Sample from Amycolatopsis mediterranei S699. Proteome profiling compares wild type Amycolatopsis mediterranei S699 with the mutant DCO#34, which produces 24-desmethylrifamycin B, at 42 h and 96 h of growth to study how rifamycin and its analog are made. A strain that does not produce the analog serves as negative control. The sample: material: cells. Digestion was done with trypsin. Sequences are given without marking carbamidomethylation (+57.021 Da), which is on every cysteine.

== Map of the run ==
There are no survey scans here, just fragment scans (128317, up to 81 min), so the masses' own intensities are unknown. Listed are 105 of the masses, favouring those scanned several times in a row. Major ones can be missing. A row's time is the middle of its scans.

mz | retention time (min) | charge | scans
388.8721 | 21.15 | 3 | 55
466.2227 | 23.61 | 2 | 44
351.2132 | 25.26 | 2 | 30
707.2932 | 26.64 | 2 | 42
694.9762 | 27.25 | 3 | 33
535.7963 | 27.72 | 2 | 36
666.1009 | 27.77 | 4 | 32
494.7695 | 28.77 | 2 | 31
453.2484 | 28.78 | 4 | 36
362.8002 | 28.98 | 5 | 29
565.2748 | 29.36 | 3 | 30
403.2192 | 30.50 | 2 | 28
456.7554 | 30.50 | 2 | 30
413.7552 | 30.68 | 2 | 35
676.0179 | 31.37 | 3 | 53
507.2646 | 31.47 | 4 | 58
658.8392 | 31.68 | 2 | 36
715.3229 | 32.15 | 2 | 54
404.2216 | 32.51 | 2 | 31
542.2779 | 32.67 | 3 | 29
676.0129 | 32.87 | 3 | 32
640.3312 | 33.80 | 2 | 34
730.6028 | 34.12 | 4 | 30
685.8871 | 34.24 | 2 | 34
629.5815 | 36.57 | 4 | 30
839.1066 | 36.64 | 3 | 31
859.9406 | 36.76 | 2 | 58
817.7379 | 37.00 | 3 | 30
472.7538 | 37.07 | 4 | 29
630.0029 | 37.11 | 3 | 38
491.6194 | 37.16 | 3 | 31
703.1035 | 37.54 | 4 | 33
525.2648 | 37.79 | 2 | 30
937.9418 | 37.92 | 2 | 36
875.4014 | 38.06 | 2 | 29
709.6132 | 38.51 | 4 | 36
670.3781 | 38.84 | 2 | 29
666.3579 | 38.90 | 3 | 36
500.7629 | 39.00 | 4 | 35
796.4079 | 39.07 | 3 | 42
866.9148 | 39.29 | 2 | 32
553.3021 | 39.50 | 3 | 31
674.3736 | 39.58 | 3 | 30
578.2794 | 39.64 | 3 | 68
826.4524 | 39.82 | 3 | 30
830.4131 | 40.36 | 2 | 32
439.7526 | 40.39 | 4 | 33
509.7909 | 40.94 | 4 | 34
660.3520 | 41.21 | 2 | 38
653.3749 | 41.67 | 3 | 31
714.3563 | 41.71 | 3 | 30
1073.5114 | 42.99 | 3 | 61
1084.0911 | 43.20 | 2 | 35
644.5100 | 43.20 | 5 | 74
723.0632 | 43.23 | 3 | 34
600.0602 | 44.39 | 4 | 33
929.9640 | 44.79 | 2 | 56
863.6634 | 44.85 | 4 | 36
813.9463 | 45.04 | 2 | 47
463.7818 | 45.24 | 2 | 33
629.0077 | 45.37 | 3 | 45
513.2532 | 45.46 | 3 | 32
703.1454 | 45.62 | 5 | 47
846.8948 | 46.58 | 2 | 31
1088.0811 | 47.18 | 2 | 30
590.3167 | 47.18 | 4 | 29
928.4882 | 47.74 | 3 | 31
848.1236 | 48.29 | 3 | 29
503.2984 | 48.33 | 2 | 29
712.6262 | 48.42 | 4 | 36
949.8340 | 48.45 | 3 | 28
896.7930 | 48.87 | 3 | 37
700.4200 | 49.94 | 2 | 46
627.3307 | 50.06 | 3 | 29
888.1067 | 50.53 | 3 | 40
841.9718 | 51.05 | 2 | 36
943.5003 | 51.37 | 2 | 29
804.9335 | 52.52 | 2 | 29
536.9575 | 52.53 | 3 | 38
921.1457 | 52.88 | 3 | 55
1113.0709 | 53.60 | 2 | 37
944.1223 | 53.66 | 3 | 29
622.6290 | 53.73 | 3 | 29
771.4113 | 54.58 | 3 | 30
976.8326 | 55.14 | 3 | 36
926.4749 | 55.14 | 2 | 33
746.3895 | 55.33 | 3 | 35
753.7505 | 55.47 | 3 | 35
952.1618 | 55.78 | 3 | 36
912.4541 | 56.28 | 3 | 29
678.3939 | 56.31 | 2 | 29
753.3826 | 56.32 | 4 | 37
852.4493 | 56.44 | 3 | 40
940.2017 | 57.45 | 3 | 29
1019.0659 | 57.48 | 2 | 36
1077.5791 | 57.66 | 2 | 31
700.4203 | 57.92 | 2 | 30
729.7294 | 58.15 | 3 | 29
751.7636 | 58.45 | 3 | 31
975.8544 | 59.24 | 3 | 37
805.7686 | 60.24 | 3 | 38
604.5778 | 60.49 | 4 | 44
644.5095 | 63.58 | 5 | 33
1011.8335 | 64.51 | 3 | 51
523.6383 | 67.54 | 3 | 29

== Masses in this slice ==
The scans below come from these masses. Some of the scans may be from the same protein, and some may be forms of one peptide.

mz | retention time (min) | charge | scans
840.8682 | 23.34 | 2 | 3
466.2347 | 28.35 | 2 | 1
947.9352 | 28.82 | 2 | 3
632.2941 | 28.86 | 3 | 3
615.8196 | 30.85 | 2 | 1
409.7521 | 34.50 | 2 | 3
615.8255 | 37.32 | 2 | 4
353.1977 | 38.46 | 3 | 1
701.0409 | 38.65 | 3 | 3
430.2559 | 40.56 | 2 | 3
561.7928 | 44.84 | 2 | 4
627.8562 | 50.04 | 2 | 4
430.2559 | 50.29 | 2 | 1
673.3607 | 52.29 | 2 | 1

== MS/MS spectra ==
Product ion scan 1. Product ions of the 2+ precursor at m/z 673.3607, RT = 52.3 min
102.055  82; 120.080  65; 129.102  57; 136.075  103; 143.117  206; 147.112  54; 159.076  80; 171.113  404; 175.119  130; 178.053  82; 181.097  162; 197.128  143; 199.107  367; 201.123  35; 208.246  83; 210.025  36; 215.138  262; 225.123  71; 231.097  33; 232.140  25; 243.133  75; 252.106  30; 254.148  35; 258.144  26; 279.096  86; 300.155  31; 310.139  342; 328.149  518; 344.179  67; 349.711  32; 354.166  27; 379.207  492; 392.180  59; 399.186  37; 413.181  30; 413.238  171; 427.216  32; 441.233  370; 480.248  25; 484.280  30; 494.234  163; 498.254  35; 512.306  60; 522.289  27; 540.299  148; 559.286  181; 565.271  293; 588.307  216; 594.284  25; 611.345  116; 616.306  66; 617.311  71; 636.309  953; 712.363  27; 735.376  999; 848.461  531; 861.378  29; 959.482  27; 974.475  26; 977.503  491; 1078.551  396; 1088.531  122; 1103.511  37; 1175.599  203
Assigned peaks: [(735.376, "y7"), (636.309, "y6"), (848.461, "y8"), (328.149, "PTE internal"), (379.207, "y3"), (977.503, "y9"), (171.113, "b2"), (1078.551, "y10"), (441.233, "PTEI internal"), (199.107, "PT internal"), (310.139, "PTE-H2O internal"), (565.271, "y5"), (215.138, "EI-CO internal"), (588.307, "y11²⁺"), (143.117, "a2"), (1175.599, "y11"), (413.238, "EIVA internal"), (494.234, "y4"), (181.097, "PT-H2O internal"), (540.299, "PTEIV internal"), (175.119, "y1"), (102.055, "imm E"), (243.133, "EI internal"), (225.123, "EI-H2O internal"), (344.179, "TEI internal"), (120.080, "imm F"), (399.186, "APTE internal"), (498.254, "b5"), (231.097, "TE internal"), (232.140, "y2"), (480.248, "b5-H2O")]
Ranking: {"VAPTEIVAADFGR": "very high"}
Protein: Excreted virulence factor EspC, type VII ESX diderm (RAM_03735, A0A9R0U651)

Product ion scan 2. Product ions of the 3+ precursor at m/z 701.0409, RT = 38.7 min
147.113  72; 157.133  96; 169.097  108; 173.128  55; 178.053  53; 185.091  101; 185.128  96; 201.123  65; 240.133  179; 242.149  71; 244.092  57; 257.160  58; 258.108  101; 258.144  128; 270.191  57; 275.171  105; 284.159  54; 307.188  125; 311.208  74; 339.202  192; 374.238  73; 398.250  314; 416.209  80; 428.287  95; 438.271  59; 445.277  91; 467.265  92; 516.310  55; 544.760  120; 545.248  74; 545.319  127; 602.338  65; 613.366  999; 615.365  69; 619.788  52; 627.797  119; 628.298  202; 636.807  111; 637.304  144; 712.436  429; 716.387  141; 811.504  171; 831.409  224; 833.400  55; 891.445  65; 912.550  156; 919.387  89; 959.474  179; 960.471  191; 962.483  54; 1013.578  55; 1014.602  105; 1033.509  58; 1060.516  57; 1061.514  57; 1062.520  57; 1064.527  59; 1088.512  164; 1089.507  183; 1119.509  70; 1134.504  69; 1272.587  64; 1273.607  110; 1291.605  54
Assigned peaks: [(613.366, "y6"), (712.436, "y7"), (398.250, "b3"), (831.409, "b7"), (339.202, "VPAA internal"), (960.471, "b8 13C"), (1089.507, "b9 13C"), (240.133, "PAA internal"), (959.474, "b8"), (811.504, "y8"), (1088.512, "b9"), (912.550, "y9"), (637.304, "b11-H2O²⁺ 13C"), (716.387, "b6"), (258.144, "y2-NH3"), (545.319, "b4"), (307.188, "y6²⁺"), (544.760, "b9²⁺"), (636.807, "b11-H2O²⁺"), (169.097, "PA internal"), (275.171, "y2"), (258.108, "QE internal"), (445.277, "y4"), (416.209, "b7²⁺"), (374.238, "y3"), (147.113, "y1"), (242.149, "LQ internal"), (201.123, "TV internal"), (602.338, "b5"), (1272.587, "b11-H2O"), (257.160, "y2-H2O"), (1062.520, "a9 13C2"), (1061.514, "a9 13C"), (1060.516, "a9"), (244.092, "DQ internal"), (270.191, "b2"), (173.128, "TV-CO internal"), (516.310, "y5")]
Ranking: {"RLQFGNDQETTVVPAAVQK": "very high"}
Protein: DUF2993 domain-containing protein (RAM_46210, A0A9R0P7L2)

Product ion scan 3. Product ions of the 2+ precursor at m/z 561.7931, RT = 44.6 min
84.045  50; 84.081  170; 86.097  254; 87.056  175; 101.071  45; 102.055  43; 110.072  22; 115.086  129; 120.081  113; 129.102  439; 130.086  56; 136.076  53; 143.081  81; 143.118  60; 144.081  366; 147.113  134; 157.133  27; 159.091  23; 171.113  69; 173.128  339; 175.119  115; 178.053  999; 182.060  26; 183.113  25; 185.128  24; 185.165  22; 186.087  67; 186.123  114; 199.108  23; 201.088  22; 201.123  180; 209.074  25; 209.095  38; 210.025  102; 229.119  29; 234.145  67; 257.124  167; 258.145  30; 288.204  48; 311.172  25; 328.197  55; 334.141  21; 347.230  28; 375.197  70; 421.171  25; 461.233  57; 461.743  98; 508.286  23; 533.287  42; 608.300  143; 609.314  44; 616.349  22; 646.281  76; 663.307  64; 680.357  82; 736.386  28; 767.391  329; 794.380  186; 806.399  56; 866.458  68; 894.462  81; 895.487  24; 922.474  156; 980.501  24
Assigned peaks: [(129.102, "y1-H2O"), (767.391, "y7"), (86.097, "imm L/I"), (87.056, "imm N"), (84.081, "imm K-NH3"), (257.124, "b3"), (147.113, "y1"), (115.086, "a2"), (120.081, "imm F"), (680.357, "y6"), (143.081, "b2"), (375.197, "y7-H2O²⁺"), (866.458, "y8"), (234.145, "y2"), (130.086, "y1-NH3"), (533.287, "y5"), (258.145, "y5-H2O²⁺"), (347.230, "y3"), (421.171, "SFAD internal"), (980.501, "y9"), (334.141, "FAD internal")]
Ranking: {"AANVSFADLSK": "very high"}
Protein: DUF2993 domain-containing protein (RAM_46210, A0A9R0P7L2)

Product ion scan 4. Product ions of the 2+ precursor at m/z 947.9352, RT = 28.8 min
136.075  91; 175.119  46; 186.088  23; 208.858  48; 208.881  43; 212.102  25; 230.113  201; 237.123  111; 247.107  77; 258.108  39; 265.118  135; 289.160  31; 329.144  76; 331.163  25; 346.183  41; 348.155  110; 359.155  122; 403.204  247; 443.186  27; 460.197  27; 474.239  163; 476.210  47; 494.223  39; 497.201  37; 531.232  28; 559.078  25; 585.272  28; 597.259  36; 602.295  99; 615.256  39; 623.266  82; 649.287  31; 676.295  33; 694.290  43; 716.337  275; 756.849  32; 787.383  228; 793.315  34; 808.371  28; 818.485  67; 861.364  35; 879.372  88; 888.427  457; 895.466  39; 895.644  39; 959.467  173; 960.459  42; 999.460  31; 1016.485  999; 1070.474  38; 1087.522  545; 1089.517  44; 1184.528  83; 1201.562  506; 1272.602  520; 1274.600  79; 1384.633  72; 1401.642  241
Assigned peaks: [(1016.485, "y11"), (1087.522, "y12"), (1272.602, "y14"), (1201.562, "y13"), (888.427, "y9"), (716.337, "y7"), (403.204, "y4"), (1401.642, "y15"), (787.383, "y8"), (230.113, "TQ internal"), (959.467, "y10"), (474.239, "y5"), (265.118, "b2"), (359.155, "TQE internal"), (237.123, "a2"), (348.155, "b3-H2O"), (602.295, "y6"), (136.075, "imm Y"), (1184.528, "y13-NH3"), (623.266, "b5"), (247.107, "b2-H2O"), (329.144, "QEA internal"), (476.210, "b4-H2O"), (175.119, "y1"), (346.183, "y3"), (494.223, "b4"), (258.108, "QE internal"), (861.364, "b8-H2O"), (676.295, "b6-H2O"), (289.160, "y2"), (999.460, "y11-NH3"), (585.272, "y6-NH3"), (443.186, "QEAN internal"), (212.102, "TQ-H2O internal"), (331.163, "TTQ internal"), (186.088, "AN internal")]
Ranking: {"YTTQEANAGATANQAGGNR": "very high"}
Protein: Excreted virulence factor EspC, type VII ESX diderm (RAM_03735, A0A9R0U651)

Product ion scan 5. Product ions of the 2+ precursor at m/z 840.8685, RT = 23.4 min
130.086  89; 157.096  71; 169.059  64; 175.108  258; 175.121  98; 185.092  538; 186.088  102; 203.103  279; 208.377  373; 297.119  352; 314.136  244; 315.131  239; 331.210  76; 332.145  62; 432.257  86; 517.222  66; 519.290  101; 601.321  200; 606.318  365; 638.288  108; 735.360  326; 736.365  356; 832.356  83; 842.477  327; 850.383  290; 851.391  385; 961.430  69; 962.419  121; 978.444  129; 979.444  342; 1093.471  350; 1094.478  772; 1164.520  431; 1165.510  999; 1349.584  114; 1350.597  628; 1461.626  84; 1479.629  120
Assigned peaks: [(185.092, "b2-H2O"), (1164.520, "y11"), (606.318, "y6"), (297.119, "EGQ-H2O internal"), (1093.471, "y10"), (735.360, "y7"), (850.383, "y8"), (203.103, "b2"), (175.108, "a2"), (314.136, "b3-H2O"), (315.131, "EGQ internal"), (978.444, "y9"), (1349.584, "y13"), (638.288, "y12-NH3²⁺"), (186.088, "GQ internal"), (519.290, "y5"), (175.121, "y1"), (432.257, "y4"), (1461.626, "y14-NH3"), (832.356, "parent-NH3²⁺"), (331.210, "y3"), (157.096, "GV internal"), (961.430, "y9-NH3"), (517.222, "b5"), (332.145, "b3")]
Ranking: {"TTEGQADQDESSTGVR": "very high"}
Protein: DUF2993 domain-containing protein (RAM_46210, A0A9R0P7L2)

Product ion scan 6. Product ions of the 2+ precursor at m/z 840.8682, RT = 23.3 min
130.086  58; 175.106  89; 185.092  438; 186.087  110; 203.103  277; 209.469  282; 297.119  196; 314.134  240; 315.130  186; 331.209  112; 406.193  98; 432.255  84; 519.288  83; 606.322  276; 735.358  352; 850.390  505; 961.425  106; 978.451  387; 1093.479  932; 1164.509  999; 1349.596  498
The same precursor as scan 5 and at about the same time. Recurring here: that scan's y5, y6, y7, y8, y9, y10, y11 and y13.
Assigned peaks: [(1164.509, "y11"), (1093.479, "y10"), (850.390, "y8"), (1349.596, "y13"), (185.092, "b2-H2O"), (978.451, "y9"), (735.358, "y7"), (203.103, "b2"), (606.322, "y6"), (314.134, "b3-H2O"), (297.119, "EGQ-H2O internal"), (315.130, "EGQ internal"), (331.209, "y3"), (186.087, "GQ internal"), (961.425, "y9-NH3"), (175.106, "a2"), (432.255, "y4"), (519.288, "y5")]
Ranking: {"TTEGQADQDESSTGVR": "very high"}
Protein: DUF2993 domain-containing protein (RAM_46210, A0A9R0P7L2)

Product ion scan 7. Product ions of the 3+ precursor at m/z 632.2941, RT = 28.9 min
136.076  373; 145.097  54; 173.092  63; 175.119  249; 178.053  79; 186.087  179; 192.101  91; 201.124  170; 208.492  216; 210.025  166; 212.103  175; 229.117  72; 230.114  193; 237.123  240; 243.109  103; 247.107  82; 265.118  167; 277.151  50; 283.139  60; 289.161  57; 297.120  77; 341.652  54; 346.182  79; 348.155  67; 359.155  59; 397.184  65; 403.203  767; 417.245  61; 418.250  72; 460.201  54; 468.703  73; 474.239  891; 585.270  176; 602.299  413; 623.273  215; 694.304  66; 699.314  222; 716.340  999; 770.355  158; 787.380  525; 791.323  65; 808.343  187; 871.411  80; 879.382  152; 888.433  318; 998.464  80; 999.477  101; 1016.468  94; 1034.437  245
The same neutral mass as scan 4, in a different charge state and at about the same time. Shared peaks include that scan's y2, y3, y4, y5, y6, y7, y8 and y9.
Assigned peaks: [(716.340, "y7"), (474.239, "y5"), (403.203, "y4"), (787.380, "y8"), (602.299, "y6"), (136.076, "imm Y"), (888.433, "y9"), (175.119, "y1"), (237.123, "a2"), (699.314, "y7-NH3"), (623.273, "b5"), (230.114, "TQ internal"), (808.343, "b7"), (186.087, "AN internal"), (585.270, "y6-NH3"), (212.103, "TQ-H2O internal"), (265.118, "b2"), (770.355, "y8-NH3"), (879.382, "b8"), (243.109, "NQ internal"), (247.107, "b2-H2O"), (871.411, "y9-NH3"), (998.464, "y11-H2O"), (346.182, "y3"), (348.155, "b3-H2O"), (694.304, "b6"), (791.323, "b7-NH3"), (173.092, "AT internal"), (359.155, "TQE internal"), (289.161, "y2"), (145.097, "AT-CO internal"), (460.201, "TTQE internal")]
Ranking: {"YTTQEANAGATANQAGGNR": "very high"}
Protein: Excreted virulence factor EspC, type VII ESX diderm (RAM_03735, A0A9R0U651)

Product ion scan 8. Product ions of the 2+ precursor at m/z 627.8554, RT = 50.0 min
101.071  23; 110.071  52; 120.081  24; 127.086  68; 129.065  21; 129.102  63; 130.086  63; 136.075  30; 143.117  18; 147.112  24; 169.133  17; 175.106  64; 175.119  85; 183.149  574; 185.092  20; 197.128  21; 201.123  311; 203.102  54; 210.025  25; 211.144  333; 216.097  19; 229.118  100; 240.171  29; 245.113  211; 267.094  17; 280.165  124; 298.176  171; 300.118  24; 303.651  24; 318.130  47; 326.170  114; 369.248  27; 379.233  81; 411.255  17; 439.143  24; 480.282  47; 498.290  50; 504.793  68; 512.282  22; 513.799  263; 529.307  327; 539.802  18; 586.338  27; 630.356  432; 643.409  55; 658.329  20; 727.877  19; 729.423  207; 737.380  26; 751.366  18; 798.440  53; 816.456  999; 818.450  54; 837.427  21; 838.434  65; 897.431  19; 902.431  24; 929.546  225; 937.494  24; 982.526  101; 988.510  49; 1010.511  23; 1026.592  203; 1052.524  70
Assigned peaks: [(816.456, "y8"), (183.149, "LP-CO internal"), (630.356, "y6"), (211.144, "LP internal"), (529.307, "y5"), (201.123, "a2"), (513.799, "y10²⁺"), (929.546, "y9"), (729.423, "y7"), (1026.592, "y10"), (298.176, "a3"), (326.170, "b3"), (229.118, "b2"), (175.119, "y1"), (504.793, "y10-H2O²⁺"), (798.440, "y8-H2O"), (498.290, "PLSVT internal"), (512.282, "y5-NH3")]
Ranking: {"DLPLSVTPTGVR": "very high"}
Protein: DUF2993 domain-containing protein (RAM_46210, A0A9R0P7L2)

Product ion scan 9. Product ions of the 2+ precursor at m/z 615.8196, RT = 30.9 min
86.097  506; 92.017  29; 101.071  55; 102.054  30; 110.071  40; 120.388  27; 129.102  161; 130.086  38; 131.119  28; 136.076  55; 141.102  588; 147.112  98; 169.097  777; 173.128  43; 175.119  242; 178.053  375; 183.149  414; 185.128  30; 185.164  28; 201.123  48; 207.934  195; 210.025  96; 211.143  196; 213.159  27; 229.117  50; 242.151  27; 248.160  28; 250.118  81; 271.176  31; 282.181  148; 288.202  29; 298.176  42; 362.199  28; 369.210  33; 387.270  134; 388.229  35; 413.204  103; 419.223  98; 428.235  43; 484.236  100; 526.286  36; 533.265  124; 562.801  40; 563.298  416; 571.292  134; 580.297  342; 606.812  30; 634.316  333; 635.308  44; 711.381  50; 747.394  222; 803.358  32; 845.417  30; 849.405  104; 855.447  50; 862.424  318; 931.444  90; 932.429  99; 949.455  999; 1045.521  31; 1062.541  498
Assigned peaks: [(949.455, "y9"), (169.097, "b2"), (141.102, "a2"), (86.097, "imm L/I"), (1062.541, "y10"), (183.149, "PL-CO internal"), (580.297, "y11²⁺"), (634.316, "y6"), (862.424, "y8"), (747.394, "y7"), (211.143, "PL internal"), (129.102, "y1-H2O"), (282.181, "b3"), (571.292, "y11-H2O²⁺"), (533.265, "y5"), (413.204, "PLSD internal"), (484.236, "b5"), (932.429, "y9-NH3"), (419.223, "y4"), (147.112, "y1"), (931.444, "y9-H2O"), (229.117, "DI internal"), (201.123, "LS internal"), (173.128, "LS-CO internal"), (298.176, "PLS internal"), (130.086, "y1-NH3"), (526.286, "PLSDI internal"), (369.210, "b4"), (1045.521, "y10-NH3"), (606.812, "parent-H2O²⁺"), (362.199, "y3"), (248.160, "y2")]
Ranking: {"APLSDITNGNTK": "very high"}
Protein: DUF2993 domain-containing protein (RAM_46210, A0A9R0P7L2)

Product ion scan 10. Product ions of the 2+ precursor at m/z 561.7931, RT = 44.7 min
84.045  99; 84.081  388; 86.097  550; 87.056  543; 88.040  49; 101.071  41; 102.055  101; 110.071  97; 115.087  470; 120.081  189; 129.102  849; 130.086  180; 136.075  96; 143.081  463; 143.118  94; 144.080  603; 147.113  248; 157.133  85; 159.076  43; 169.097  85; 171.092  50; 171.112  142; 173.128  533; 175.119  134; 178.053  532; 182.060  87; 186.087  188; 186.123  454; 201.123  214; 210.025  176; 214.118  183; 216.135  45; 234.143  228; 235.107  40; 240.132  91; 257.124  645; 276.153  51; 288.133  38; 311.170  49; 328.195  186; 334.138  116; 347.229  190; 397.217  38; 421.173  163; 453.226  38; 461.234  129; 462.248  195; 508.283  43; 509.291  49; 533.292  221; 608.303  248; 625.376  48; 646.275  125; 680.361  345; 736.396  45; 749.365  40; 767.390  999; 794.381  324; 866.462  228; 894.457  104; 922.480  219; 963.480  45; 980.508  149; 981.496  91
Same precursor as scan 3 and at about the same time. Recurring here: that scan's y1, y2, y3, y5, y6, y7, y8 and y9.
Assigned peaks: [(767.390, "y7"), (129.102, "y1-H2O"), (257.124, "b3"), (86.097, "imm L/I"), (87.056, "imm N"), (115.087, "a2"), (143.081, "b2"), (84.081, "imm K-NH3"), (680.361, "y6"), (147.113, "y1"), (866.462, "y8"), (234.143, "y2"), (533.292, "y5"), (347.229, "y3"), (120.081, "imm F"), (130.086, "y1-NH3"), (421.173, "SFAD internal"), (980.508, "y9"), (334.138, "FAD internal"), (88.040, "imm D"), (963.480, "y9-NH3"), (216.135, "y2-H2O")]
Ranking: {"AANVSFADLSK": "very high"}
Protein: DUF2993 domain-containing protein (RAM_46210, A0A9R0P7L2)

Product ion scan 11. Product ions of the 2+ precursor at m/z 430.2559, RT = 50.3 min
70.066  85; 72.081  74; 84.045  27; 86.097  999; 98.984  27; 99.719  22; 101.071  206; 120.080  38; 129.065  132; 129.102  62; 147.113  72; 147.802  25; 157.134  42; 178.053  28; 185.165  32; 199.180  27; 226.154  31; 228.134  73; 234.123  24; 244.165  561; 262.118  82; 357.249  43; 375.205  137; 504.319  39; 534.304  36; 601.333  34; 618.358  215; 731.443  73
Assigned peaks: [(86.097, "imm L/I"), (244.165, "y2"), (618.358, "y5"), (101.071, "a2"), (129.065, "b2"), (70.066, "imm P"), (262.118, "NF internal"), (731.443, "y6"), (228.134, "IN internal"), (147.113, "y1"), (129.102, "y1-H2O"), (357.249, "y3"), (504.319, "y4"), (120.080, "imm F"), (601.333, "y5-NH3"), (226.154, "y2-H2O"), (234.123, "NF-CO internal")]
Ranking: {"GAINFLPK": "very high"}
Protein: DUF2993 domain-containing protein (RAM_46210, A0A9R0P7L2)

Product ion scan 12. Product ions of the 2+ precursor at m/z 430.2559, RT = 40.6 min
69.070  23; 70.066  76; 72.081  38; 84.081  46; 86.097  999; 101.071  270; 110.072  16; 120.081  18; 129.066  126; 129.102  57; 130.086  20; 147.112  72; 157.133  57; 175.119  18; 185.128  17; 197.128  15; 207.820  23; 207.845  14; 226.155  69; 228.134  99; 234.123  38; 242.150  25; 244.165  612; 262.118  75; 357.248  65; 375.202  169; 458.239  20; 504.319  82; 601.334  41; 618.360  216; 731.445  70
Same precursor as scan 11, but 10 min earlier. Shared peaks include that scan's b2, y1, y2, y3, y4, y5 and y6.
Assigned peaks: [(86.097, "imm L/I"), (244.165, "y2"), (101.071, "a2"), (618.360, "y5"), (375.202, "INF internal"), (129.066, "b2"), (228.134, "IN internal"), (504.319, "y4"), (70.066, "imm P"), (262.118, "NF internal"), (147.112, "y1"), (731.445, "y6"), (226.155, "y2-H2O"), (357.248, "y3"), (157.133, "AI-CO internal"), (129.102, "y1-H2O"), (84.081, "imm K-NH3"), (601.334, "y5-NH3"), (234.123, "NF-CO internal"), (242.150, "b3"), (130.086, "y1-NH3"), (120.081, "imm F"), (185.128, "AI internal")]
Ranking: {"GAINFLPK": "very high"}
Protein: DUF2993 domain-containing protein (RAM_46210, A0A9R0P7L2)

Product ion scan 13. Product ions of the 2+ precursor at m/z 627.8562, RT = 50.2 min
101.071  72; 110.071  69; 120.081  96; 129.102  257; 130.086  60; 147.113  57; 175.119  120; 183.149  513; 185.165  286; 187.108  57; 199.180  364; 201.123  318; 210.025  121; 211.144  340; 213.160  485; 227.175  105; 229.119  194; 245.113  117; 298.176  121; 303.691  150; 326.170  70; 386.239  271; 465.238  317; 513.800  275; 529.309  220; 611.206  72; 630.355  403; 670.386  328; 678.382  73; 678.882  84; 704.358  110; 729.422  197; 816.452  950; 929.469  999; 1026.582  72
Same precursor as scan 8 and at about the same time. Recurring here: scan 8's b3, y1, y5, y6, y7, y8, y10 and y10²⁺.
Assigned peaks: [(816.452, "y8"), (630.355, "y6"), (201.123, "a2"), (513.800, "y10²⁺"), (529.309, "y5"), (729.422, "y7"), (229.119, "b2"), (298.176, "a3"), (175.119, "y1"), (1026.582, "y10"), (326.170, "b3")]
Ranking: {"DLPLSVTPTGVR": "very high"}
Protein: DUF2993 domain-containing protein (RAM_46210, A0A9R0P7L2)

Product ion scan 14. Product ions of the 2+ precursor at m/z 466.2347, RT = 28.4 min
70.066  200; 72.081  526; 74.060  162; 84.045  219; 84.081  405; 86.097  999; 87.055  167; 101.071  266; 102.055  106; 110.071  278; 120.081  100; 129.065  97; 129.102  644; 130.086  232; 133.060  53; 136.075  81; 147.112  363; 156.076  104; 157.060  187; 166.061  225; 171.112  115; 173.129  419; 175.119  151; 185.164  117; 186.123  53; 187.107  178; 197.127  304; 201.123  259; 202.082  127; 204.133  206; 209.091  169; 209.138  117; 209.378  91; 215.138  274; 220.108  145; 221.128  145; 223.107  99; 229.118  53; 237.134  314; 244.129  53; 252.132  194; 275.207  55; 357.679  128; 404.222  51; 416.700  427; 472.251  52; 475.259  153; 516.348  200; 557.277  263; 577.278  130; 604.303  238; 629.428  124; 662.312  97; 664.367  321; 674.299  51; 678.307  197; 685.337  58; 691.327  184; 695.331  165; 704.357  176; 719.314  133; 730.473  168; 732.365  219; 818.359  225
Assigned peaks: [(129.102, "y1-H2O"), (72.081, "imm V"), (416.700, "y7²⁺"), (84.081, "imm K-NH3"), (147.112, "y1"), (237.134, "b2"), (110.071, "imm H"), (101.071, "imm Q"), (130.086, "y1-NH3"), (84.045, "imm E-H2O"), (204.133, "y2"), (678.307, "y6-NH3"), (187.107, "y2-NH3"), (695.331, "y6"), (209.138, "a2"), (102.055, "imm E"), (120.081, "imm F"), (186.123, "y2-H2O")]
Ranking: {"VHQESFGK": "moderate"}
Protein: Excreted virulence factor EspC, type VII ESX diderm (RAM_03735, A0A9R0U651), if the peptide is right
Apparently also in the isolation window: SLQEATGAR (2+, m/z 466.74): y1 175.119, b2 201.123, y4 404.222, y5 475.259, y6 604.303, y7 732.365

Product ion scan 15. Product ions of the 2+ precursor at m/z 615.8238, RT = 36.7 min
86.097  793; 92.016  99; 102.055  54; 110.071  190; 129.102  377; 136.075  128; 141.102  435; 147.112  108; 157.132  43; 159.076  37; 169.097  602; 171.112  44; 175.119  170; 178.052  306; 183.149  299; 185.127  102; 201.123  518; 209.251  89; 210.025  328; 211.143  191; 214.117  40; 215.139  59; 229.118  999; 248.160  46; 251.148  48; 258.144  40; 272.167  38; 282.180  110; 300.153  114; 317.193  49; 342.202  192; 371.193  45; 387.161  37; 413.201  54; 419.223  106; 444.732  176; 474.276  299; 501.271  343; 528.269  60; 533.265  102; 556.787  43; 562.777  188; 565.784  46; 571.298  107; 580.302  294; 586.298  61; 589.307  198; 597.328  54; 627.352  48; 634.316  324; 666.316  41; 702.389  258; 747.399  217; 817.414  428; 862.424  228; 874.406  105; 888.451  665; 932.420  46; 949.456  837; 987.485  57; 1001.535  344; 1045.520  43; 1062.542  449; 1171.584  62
The same precursor as scan 9, but 6 min later. Shared peaks include that scan's y4, y5, y6, y7, y8, y9, y10 and y11²⁺.
Assigned peaks: [(949.456, "y9"), (86.097, "imm L/I"), (169.097, "b2"), (1062.542, "y10"), (141.102, "a2"), (129.102, "y1-H2O"), (634.316, "y6"), (580.302, "y11²⁺"), (862.424, "y8"), (747.399, "y7"), (282.180, "b3"), (147.112, "y1"), (571.298, "y11-H2O²⁺"), (419.223, "y4"), (533.265, "y5"), (597.328, "b6"), (413.201, "PLSD internal"), (932.420, "y9-NH3"), (248.160, "y2"), (1045.520, "y10-NH3"), (387.161, "TNGN internal")]
Ranking: {"APLSDITNGNTK": "high"}
Protein: DUF2993 domain-containing protein (RAM_46210, A0A9R0P7L2)
Apparently also in the isolation window: VEIADIDNRGK (2+, m/z 615.33): b2 229.118, b3 342.202, y4 474.276, b5 528.269, y5 589.307, y6 702.389, y7 817.414, y8 888.451, y9 1001.535

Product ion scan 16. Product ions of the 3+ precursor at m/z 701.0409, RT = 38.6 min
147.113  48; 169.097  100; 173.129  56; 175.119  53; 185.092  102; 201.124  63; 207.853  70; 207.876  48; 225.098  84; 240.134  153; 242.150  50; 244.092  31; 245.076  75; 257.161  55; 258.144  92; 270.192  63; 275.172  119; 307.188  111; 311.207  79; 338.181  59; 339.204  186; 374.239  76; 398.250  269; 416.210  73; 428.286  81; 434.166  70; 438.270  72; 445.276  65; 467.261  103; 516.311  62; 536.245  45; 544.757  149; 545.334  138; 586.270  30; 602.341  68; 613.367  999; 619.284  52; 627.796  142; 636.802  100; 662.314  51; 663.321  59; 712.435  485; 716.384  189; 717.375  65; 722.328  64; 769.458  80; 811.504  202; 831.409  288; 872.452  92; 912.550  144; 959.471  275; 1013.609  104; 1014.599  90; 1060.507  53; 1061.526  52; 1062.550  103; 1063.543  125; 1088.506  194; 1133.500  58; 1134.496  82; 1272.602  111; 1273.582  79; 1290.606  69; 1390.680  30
The same precursor as scan 2 and at about the same time. The peaks in common include that scan's y3, y4, y5, y6, y6²⁺, y7, y8 and y9.
Assigned peaks: [(613.367, "y6"), (712.435, "y7"), (831.409, "b7"), (959.471, "b8"), (398.250, "b3"), (811.504, "y8"), (1088.506, "b9"), (716.384, "b6"), (339.204, "VPAA internal"), (240.134, "PAA internal"), (544.757, "b9²⁺"), (912.550, "y9"), (275.172, "y2"), (1272.602, "b11-H2O"), (307.188, "y6²⁺"), (1013.609, "y10"), (467.261, "PAAVQ internal"), (169.097, "PA internal"), (636.802, "b11-H2O²⁺"), (258.144, "y2-NH3"), (1273.582, "b11-NH3"), (374.239, "y3"), (416.210, "b7²⁺"), (434.166, "FGND internal"), (1290.606, "b11"), (602.341, "b5"), (445.276, "y4"), (270.192, "b2"), (201.124, "TV internal"), (516.311, "y5"), (173.129, "TV-CO internal"), (257.161, "y2-H2O"), (242.150, "LQ internal"), (147.113, "y1"), (536.245, "b9-NH3²⁺"), (244.092, "DQ internal")]
Ranking: {"RLQFGNDQETTVVPAAVQK": "very high"}
Protein: DUF2993 domain-containing protein (RAM_46210, A0A9R0P7L2)

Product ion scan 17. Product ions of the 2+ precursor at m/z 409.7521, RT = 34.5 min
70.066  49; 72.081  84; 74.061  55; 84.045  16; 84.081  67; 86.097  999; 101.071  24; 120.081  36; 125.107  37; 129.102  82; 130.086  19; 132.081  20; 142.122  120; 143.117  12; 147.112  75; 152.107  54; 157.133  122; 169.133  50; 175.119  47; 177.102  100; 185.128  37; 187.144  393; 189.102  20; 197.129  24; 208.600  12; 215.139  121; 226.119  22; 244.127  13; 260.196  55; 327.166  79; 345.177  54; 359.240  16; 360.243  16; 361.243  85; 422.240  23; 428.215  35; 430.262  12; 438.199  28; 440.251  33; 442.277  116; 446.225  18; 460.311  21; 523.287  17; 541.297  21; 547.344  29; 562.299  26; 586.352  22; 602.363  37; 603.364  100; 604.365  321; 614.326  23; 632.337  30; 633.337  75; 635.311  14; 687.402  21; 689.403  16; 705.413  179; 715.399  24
Assigned peaks: [(86.097, "imm L/I"), (187.144, "a2"), (604.365, "y6"), (705.413, "y7"), (215.139, "b2"), (361.243, "y3"), (72.081, "imm V"), (129.102, "y1-H2O"), (147.112, "y1"), (84.081, "imm K-NH3"), (74.061, "imm T"), (260.196, "y2"), (345.177, "TGSV internal"), (440.251, "b5-H2O"), (547.344, "y5"), (197.129, "b2-H2O"), (226.119, "GSV-H2O internal"), (586.352, "y6-H2O"), (687.402, "y7-H2O"), (541.297, "b6-H2O"), (460.311, "y4"), (130.086, "y1-NH3"), (244.127, "GSV internal")]
Ranking: {"LTGSVTIK": "very high"}
Protein: DUF2993 domain-containing protein (RAM_46210, A0A9R0P7L2)

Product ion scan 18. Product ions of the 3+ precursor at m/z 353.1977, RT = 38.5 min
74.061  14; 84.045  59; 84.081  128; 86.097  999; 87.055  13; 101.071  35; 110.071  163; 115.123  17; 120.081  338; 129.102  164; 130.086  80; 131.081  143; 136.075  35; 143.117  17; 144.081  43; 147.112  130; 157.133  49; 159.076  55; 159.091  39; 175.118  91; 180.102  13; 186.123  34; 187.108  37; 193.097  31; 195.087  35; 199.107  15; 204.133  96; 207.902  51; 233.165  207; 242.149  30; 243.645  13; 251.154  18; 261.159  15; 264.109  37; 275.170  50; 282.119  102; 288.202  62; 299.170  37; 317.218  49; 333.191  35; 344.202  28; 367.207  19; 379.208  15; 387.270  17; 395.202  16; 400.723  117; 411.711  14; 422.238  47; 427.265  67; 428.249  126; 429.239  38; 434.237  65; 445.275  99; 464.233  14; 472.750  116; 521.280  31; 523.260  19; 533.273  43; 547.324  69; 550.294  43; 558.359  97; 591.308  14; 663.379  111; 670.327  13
Assigned peaks: [(86.097, "imm L/I"), (120.081, "imm F"), (129.102, "y1-H2O"), (110.071, "imm H"), (147.112, "y1"), (84.081, "imm K-NH3"), (400.723, "y7²⁺"), (472.750, "y9²⁺"), (663.379, "y6"), (282.119, "SGH internal"), (204.133, "y2"), (130.086, "y1-NH3"), (84.045, "imm Q-NH3"), (275.170, "y3"), (422.238, "y4"), (550.294, "y5"), (533.273, "y5-NH3"), (429.239, "y8²⁺"), (264.109, "SGH-H2O internal"), (187.108, "y2-NH3"), (101.071, "imm Q"), (195.087, "GH internal"), (186.123, "y2-H2O"), (242.149, "LQ internal"), (367.207, "a4"), (395.202, "b4"), (379.208, "HLQ internal"), (464.233, "y9-NH3²⁺"), (74.061, "y1²⁺")]
Ranking: {"ISGHLQFAGK": "very high"}
Protein: DUF2993 domain-containing protein (RAM_46210, A0A9R0P7L2)

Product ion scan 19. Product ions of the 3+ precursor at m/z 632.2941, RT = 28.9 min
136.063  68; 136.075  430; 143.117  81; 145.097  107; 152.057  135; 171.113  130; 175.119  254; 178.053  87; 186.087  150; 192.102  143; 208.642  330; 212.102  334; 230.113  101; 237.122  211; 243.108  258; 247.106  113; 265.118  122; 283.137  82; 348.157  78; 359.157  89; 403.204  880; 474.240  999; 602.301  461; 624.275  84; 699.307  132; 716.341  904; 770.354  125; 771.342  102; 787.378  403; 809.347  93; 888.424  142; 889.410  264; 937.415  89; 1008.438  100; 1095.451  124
Same precursor as scan 7 and at about the same time. Shared peaks include scan 7's b2, y1, y4, y5, y6, y7, y8 and y9.
Assigned peaks: [(474.240, "y5"), (716.341, "y7"), (403.204, "y4"), (602.301, "y6"), (136.075, "imm Y"), (787.378, "y8"), (212.102, "TQ-H2O internal"), (243.108, "NQ internal"), (175.119, "y1"), (237.122, "a2"), (186.087, "AN internal"), (888.424, "y9"), (770.354, "y8-NH3"), (265.118, "b2"), (247.106, "b2-H2O"), (230.113, "TQ internal"), (359.157, "TQE internal"), (348.157, "b3-H2O")]
Ranking: {"YTTQEANAGATANQAGGNR": "high"}
Protein: Excreted virulence factor EspC, type VII ESX diderm (RAM_03735, A0A9R0U651)

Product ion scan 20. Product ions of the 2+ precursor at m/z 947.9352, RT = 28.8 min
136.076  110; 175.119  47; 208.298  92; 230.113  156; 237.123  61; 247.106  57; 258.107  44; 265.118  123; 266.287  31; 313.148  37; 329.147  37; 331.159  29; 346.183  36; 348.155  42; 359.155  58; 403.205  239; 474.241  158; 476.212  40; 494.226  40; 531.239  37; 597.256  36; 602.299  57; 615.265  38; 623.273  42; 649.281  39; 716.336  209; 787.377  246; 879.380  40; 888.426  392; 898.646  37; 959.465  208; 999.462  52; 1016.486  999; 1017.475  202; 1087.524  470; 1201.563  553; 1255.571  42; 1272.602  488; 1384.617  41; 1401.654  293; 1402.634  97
Same precursor as scan 4 and at about the same time. The peaks in common include that scan's y8, y9, y10, y11, y12, y13, y14 and y15.
Assigned peaks: [(1016.486, "y11"), (1201.563, "y13"), (1272.602, "y14"), (1087.524, "y12"), (888.426, "y9"), (1401.654, "y15"), (787.377, "y8"), (403.205, "y4"), (716.336, "y7"), (959.465, "y10"), (474.241, "y5"), (230.113, "TQ internal"), (265.118, "b2"), (136.076, "imm Y"), (237.123, "a2"), (359.155, "TQE internal"), (602.299, "y6"), (247.106, "b2-H2O"), (999.462, "y11-NH3"), (175.119, "y1"), (258.107, "QE internal"), (1255.571, "y14-NH3"), (348.155, "b3-H2O"), (623.273, "b5"), (1384.617, "y15-NH3"), (476.212, "b4-H2O"), (494.226, "b4"), (879.380, "b8"), (329.147, "QEA internal"), (313.148, "TTQ-H2O internal"), (346.183, "y3"), (331.159, "TTQ internal")]
Ranking: {"YTTQEANAGATANQAGGNR": "very high"}
Protein: Excreted virulence factor EspC, type VII ESX diderm (RAM_03735, A0A9R0U651)

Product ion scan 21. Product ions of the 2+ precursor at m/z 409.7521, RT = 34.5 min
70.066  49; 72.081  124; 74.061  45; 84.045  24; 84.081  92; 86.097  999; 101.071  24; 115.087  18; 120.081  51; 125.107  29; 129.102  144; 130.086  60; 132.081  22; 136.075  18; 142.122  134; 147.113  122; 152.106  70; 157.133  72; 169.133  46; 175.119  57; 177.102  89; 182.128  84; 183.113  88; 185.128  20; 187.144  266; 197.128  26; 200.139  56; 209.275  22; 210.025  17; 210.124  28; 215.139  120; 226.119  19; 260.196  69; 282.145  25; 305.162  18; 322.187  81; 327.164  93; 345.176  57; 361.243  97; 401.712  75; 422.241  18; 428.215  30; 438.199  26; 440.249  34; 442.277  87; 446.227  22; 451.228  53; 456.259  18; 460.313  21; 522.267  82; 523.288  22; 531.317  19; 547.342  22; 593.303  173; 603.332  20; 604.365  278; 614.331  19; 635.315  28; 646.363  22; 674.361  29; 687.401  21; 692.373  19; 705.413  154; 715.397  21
The same precursor as scan 17 and at about the same time. The peaks in common include scan 17's b2, y1, y2, y3, y4, y5, y6 and y7.
Assigned peaks: [(86.097, "imm L/I"), (604.365, "y6"), (187.144, "a2"), (705.413, "y7"), (129.102, "y1-H2O"), (72.081, "imm V"), (147.113, "y1"), (215.139, "b2"), (361.243, "y3"), (84.081, "imm K-NH3"), (260.196, "y2"), (130.086, "y1-NH3"), (345.176, "TGSV internal"), (74.061, "imm T"), (440.249, "b5-H2O"), (197.128, "b2-H2O"), (547.342, "y5"), (687.401, "y7-H2O"), (460.313, "y4")]
Ranking: {"LTGSVTIK": "very high"}
Protein: DUF2993 domain-containing protein (RAM_46210, A0A9R0P7L2)
Apparently also in the isolation window: QVAAEFR (2+, m/z 410.72): y1 175.119, y2 322.187, y3 451.228, y4 522.267, y5 593.303, y6 692.373

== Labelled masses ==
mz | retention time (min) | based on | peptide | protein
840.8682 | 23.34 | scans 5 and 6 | TTEGQADQDESSTGVR | DUF2993 domain-containing protein (A0A9R0P7L2)
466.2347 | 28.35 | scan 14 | VHQESFGK (uncertain) | Excreted virulence factor EspC, type VII ESX diderm (A0A9R0U651), if the peptide is right
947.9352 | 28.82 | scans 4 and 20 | YTTQEANAGATANQAGGNR | Excreted virulence factor EspC, type VII ESX diderm (A0A9R0U651)
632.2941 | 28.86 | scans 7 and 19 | YTTQEANAGATANQAGGNR | Excreted virulence factor EspC, type VII ESX diderm (A0A9R0U651)
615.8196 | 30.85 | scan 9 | APLSDITNGNTK | DUF2993 domain-containing protein (A0A9R0P7L2)
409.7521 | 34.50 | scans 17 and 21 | LTGSVTIK | DUF2993 domain-containing protein (A0A9R0P7L2)
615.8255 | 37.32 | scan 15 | APLSDITNGNTK | DUF2993 domain-containing protein (A0A9R0P7L2)
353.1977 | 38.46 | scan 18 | ISGHLQFAGK | DUF2993 domain-containing protein (A0A9R0P7L2)
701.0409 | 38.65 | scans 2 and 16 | RLQFGNDQETTVVPAAVQK | DUF2993 domain-containing protein (A0A9R0P7L2)
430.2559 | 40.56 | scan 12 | GAINFLPK | DUF2993 domain-containing protein (A0A9R0P7L2)
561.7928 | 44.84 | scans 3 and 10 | AANVSFADLSK | DUF2993 domain-containing protein (A0A9R0P7L2)
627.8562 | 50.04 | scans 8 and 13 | DLPLSVTPTGVR | DUF2993 domain-containing protein (A0A9R0P7L2)
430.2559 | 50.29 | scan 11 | GAINFLPK | DUF2993 domain-containing protein (A0A9R0P7L2)
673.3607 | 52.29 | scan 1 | VAPTEIVAADFGR | Excreted virulence factor EspC, type VII ESX diderm (A0A9R0U651)

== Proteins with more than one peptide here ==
- Scans 1, 4, 7, 19 and 20: 2 peptides of Excreted virulence factor EspC, type VII ESX diderm (RAM_03735, A0A9R0U651). These scans cover residues 22-34 and 75-93 of its 93 residues. Scan 14 may belong here too.
- Scans 2, 3, 5, 6, 8, 9, 10, 11, 12, 13, 15, 16, 17, 18 and 21: 8 peptides of DUF2993 domain-containing protein (RAM_46210, A0A9R0P7L2). These scans cover residues 88-99, 106-113, 156-181, 198-224, 238-249 and 261-271 of its 271 residues.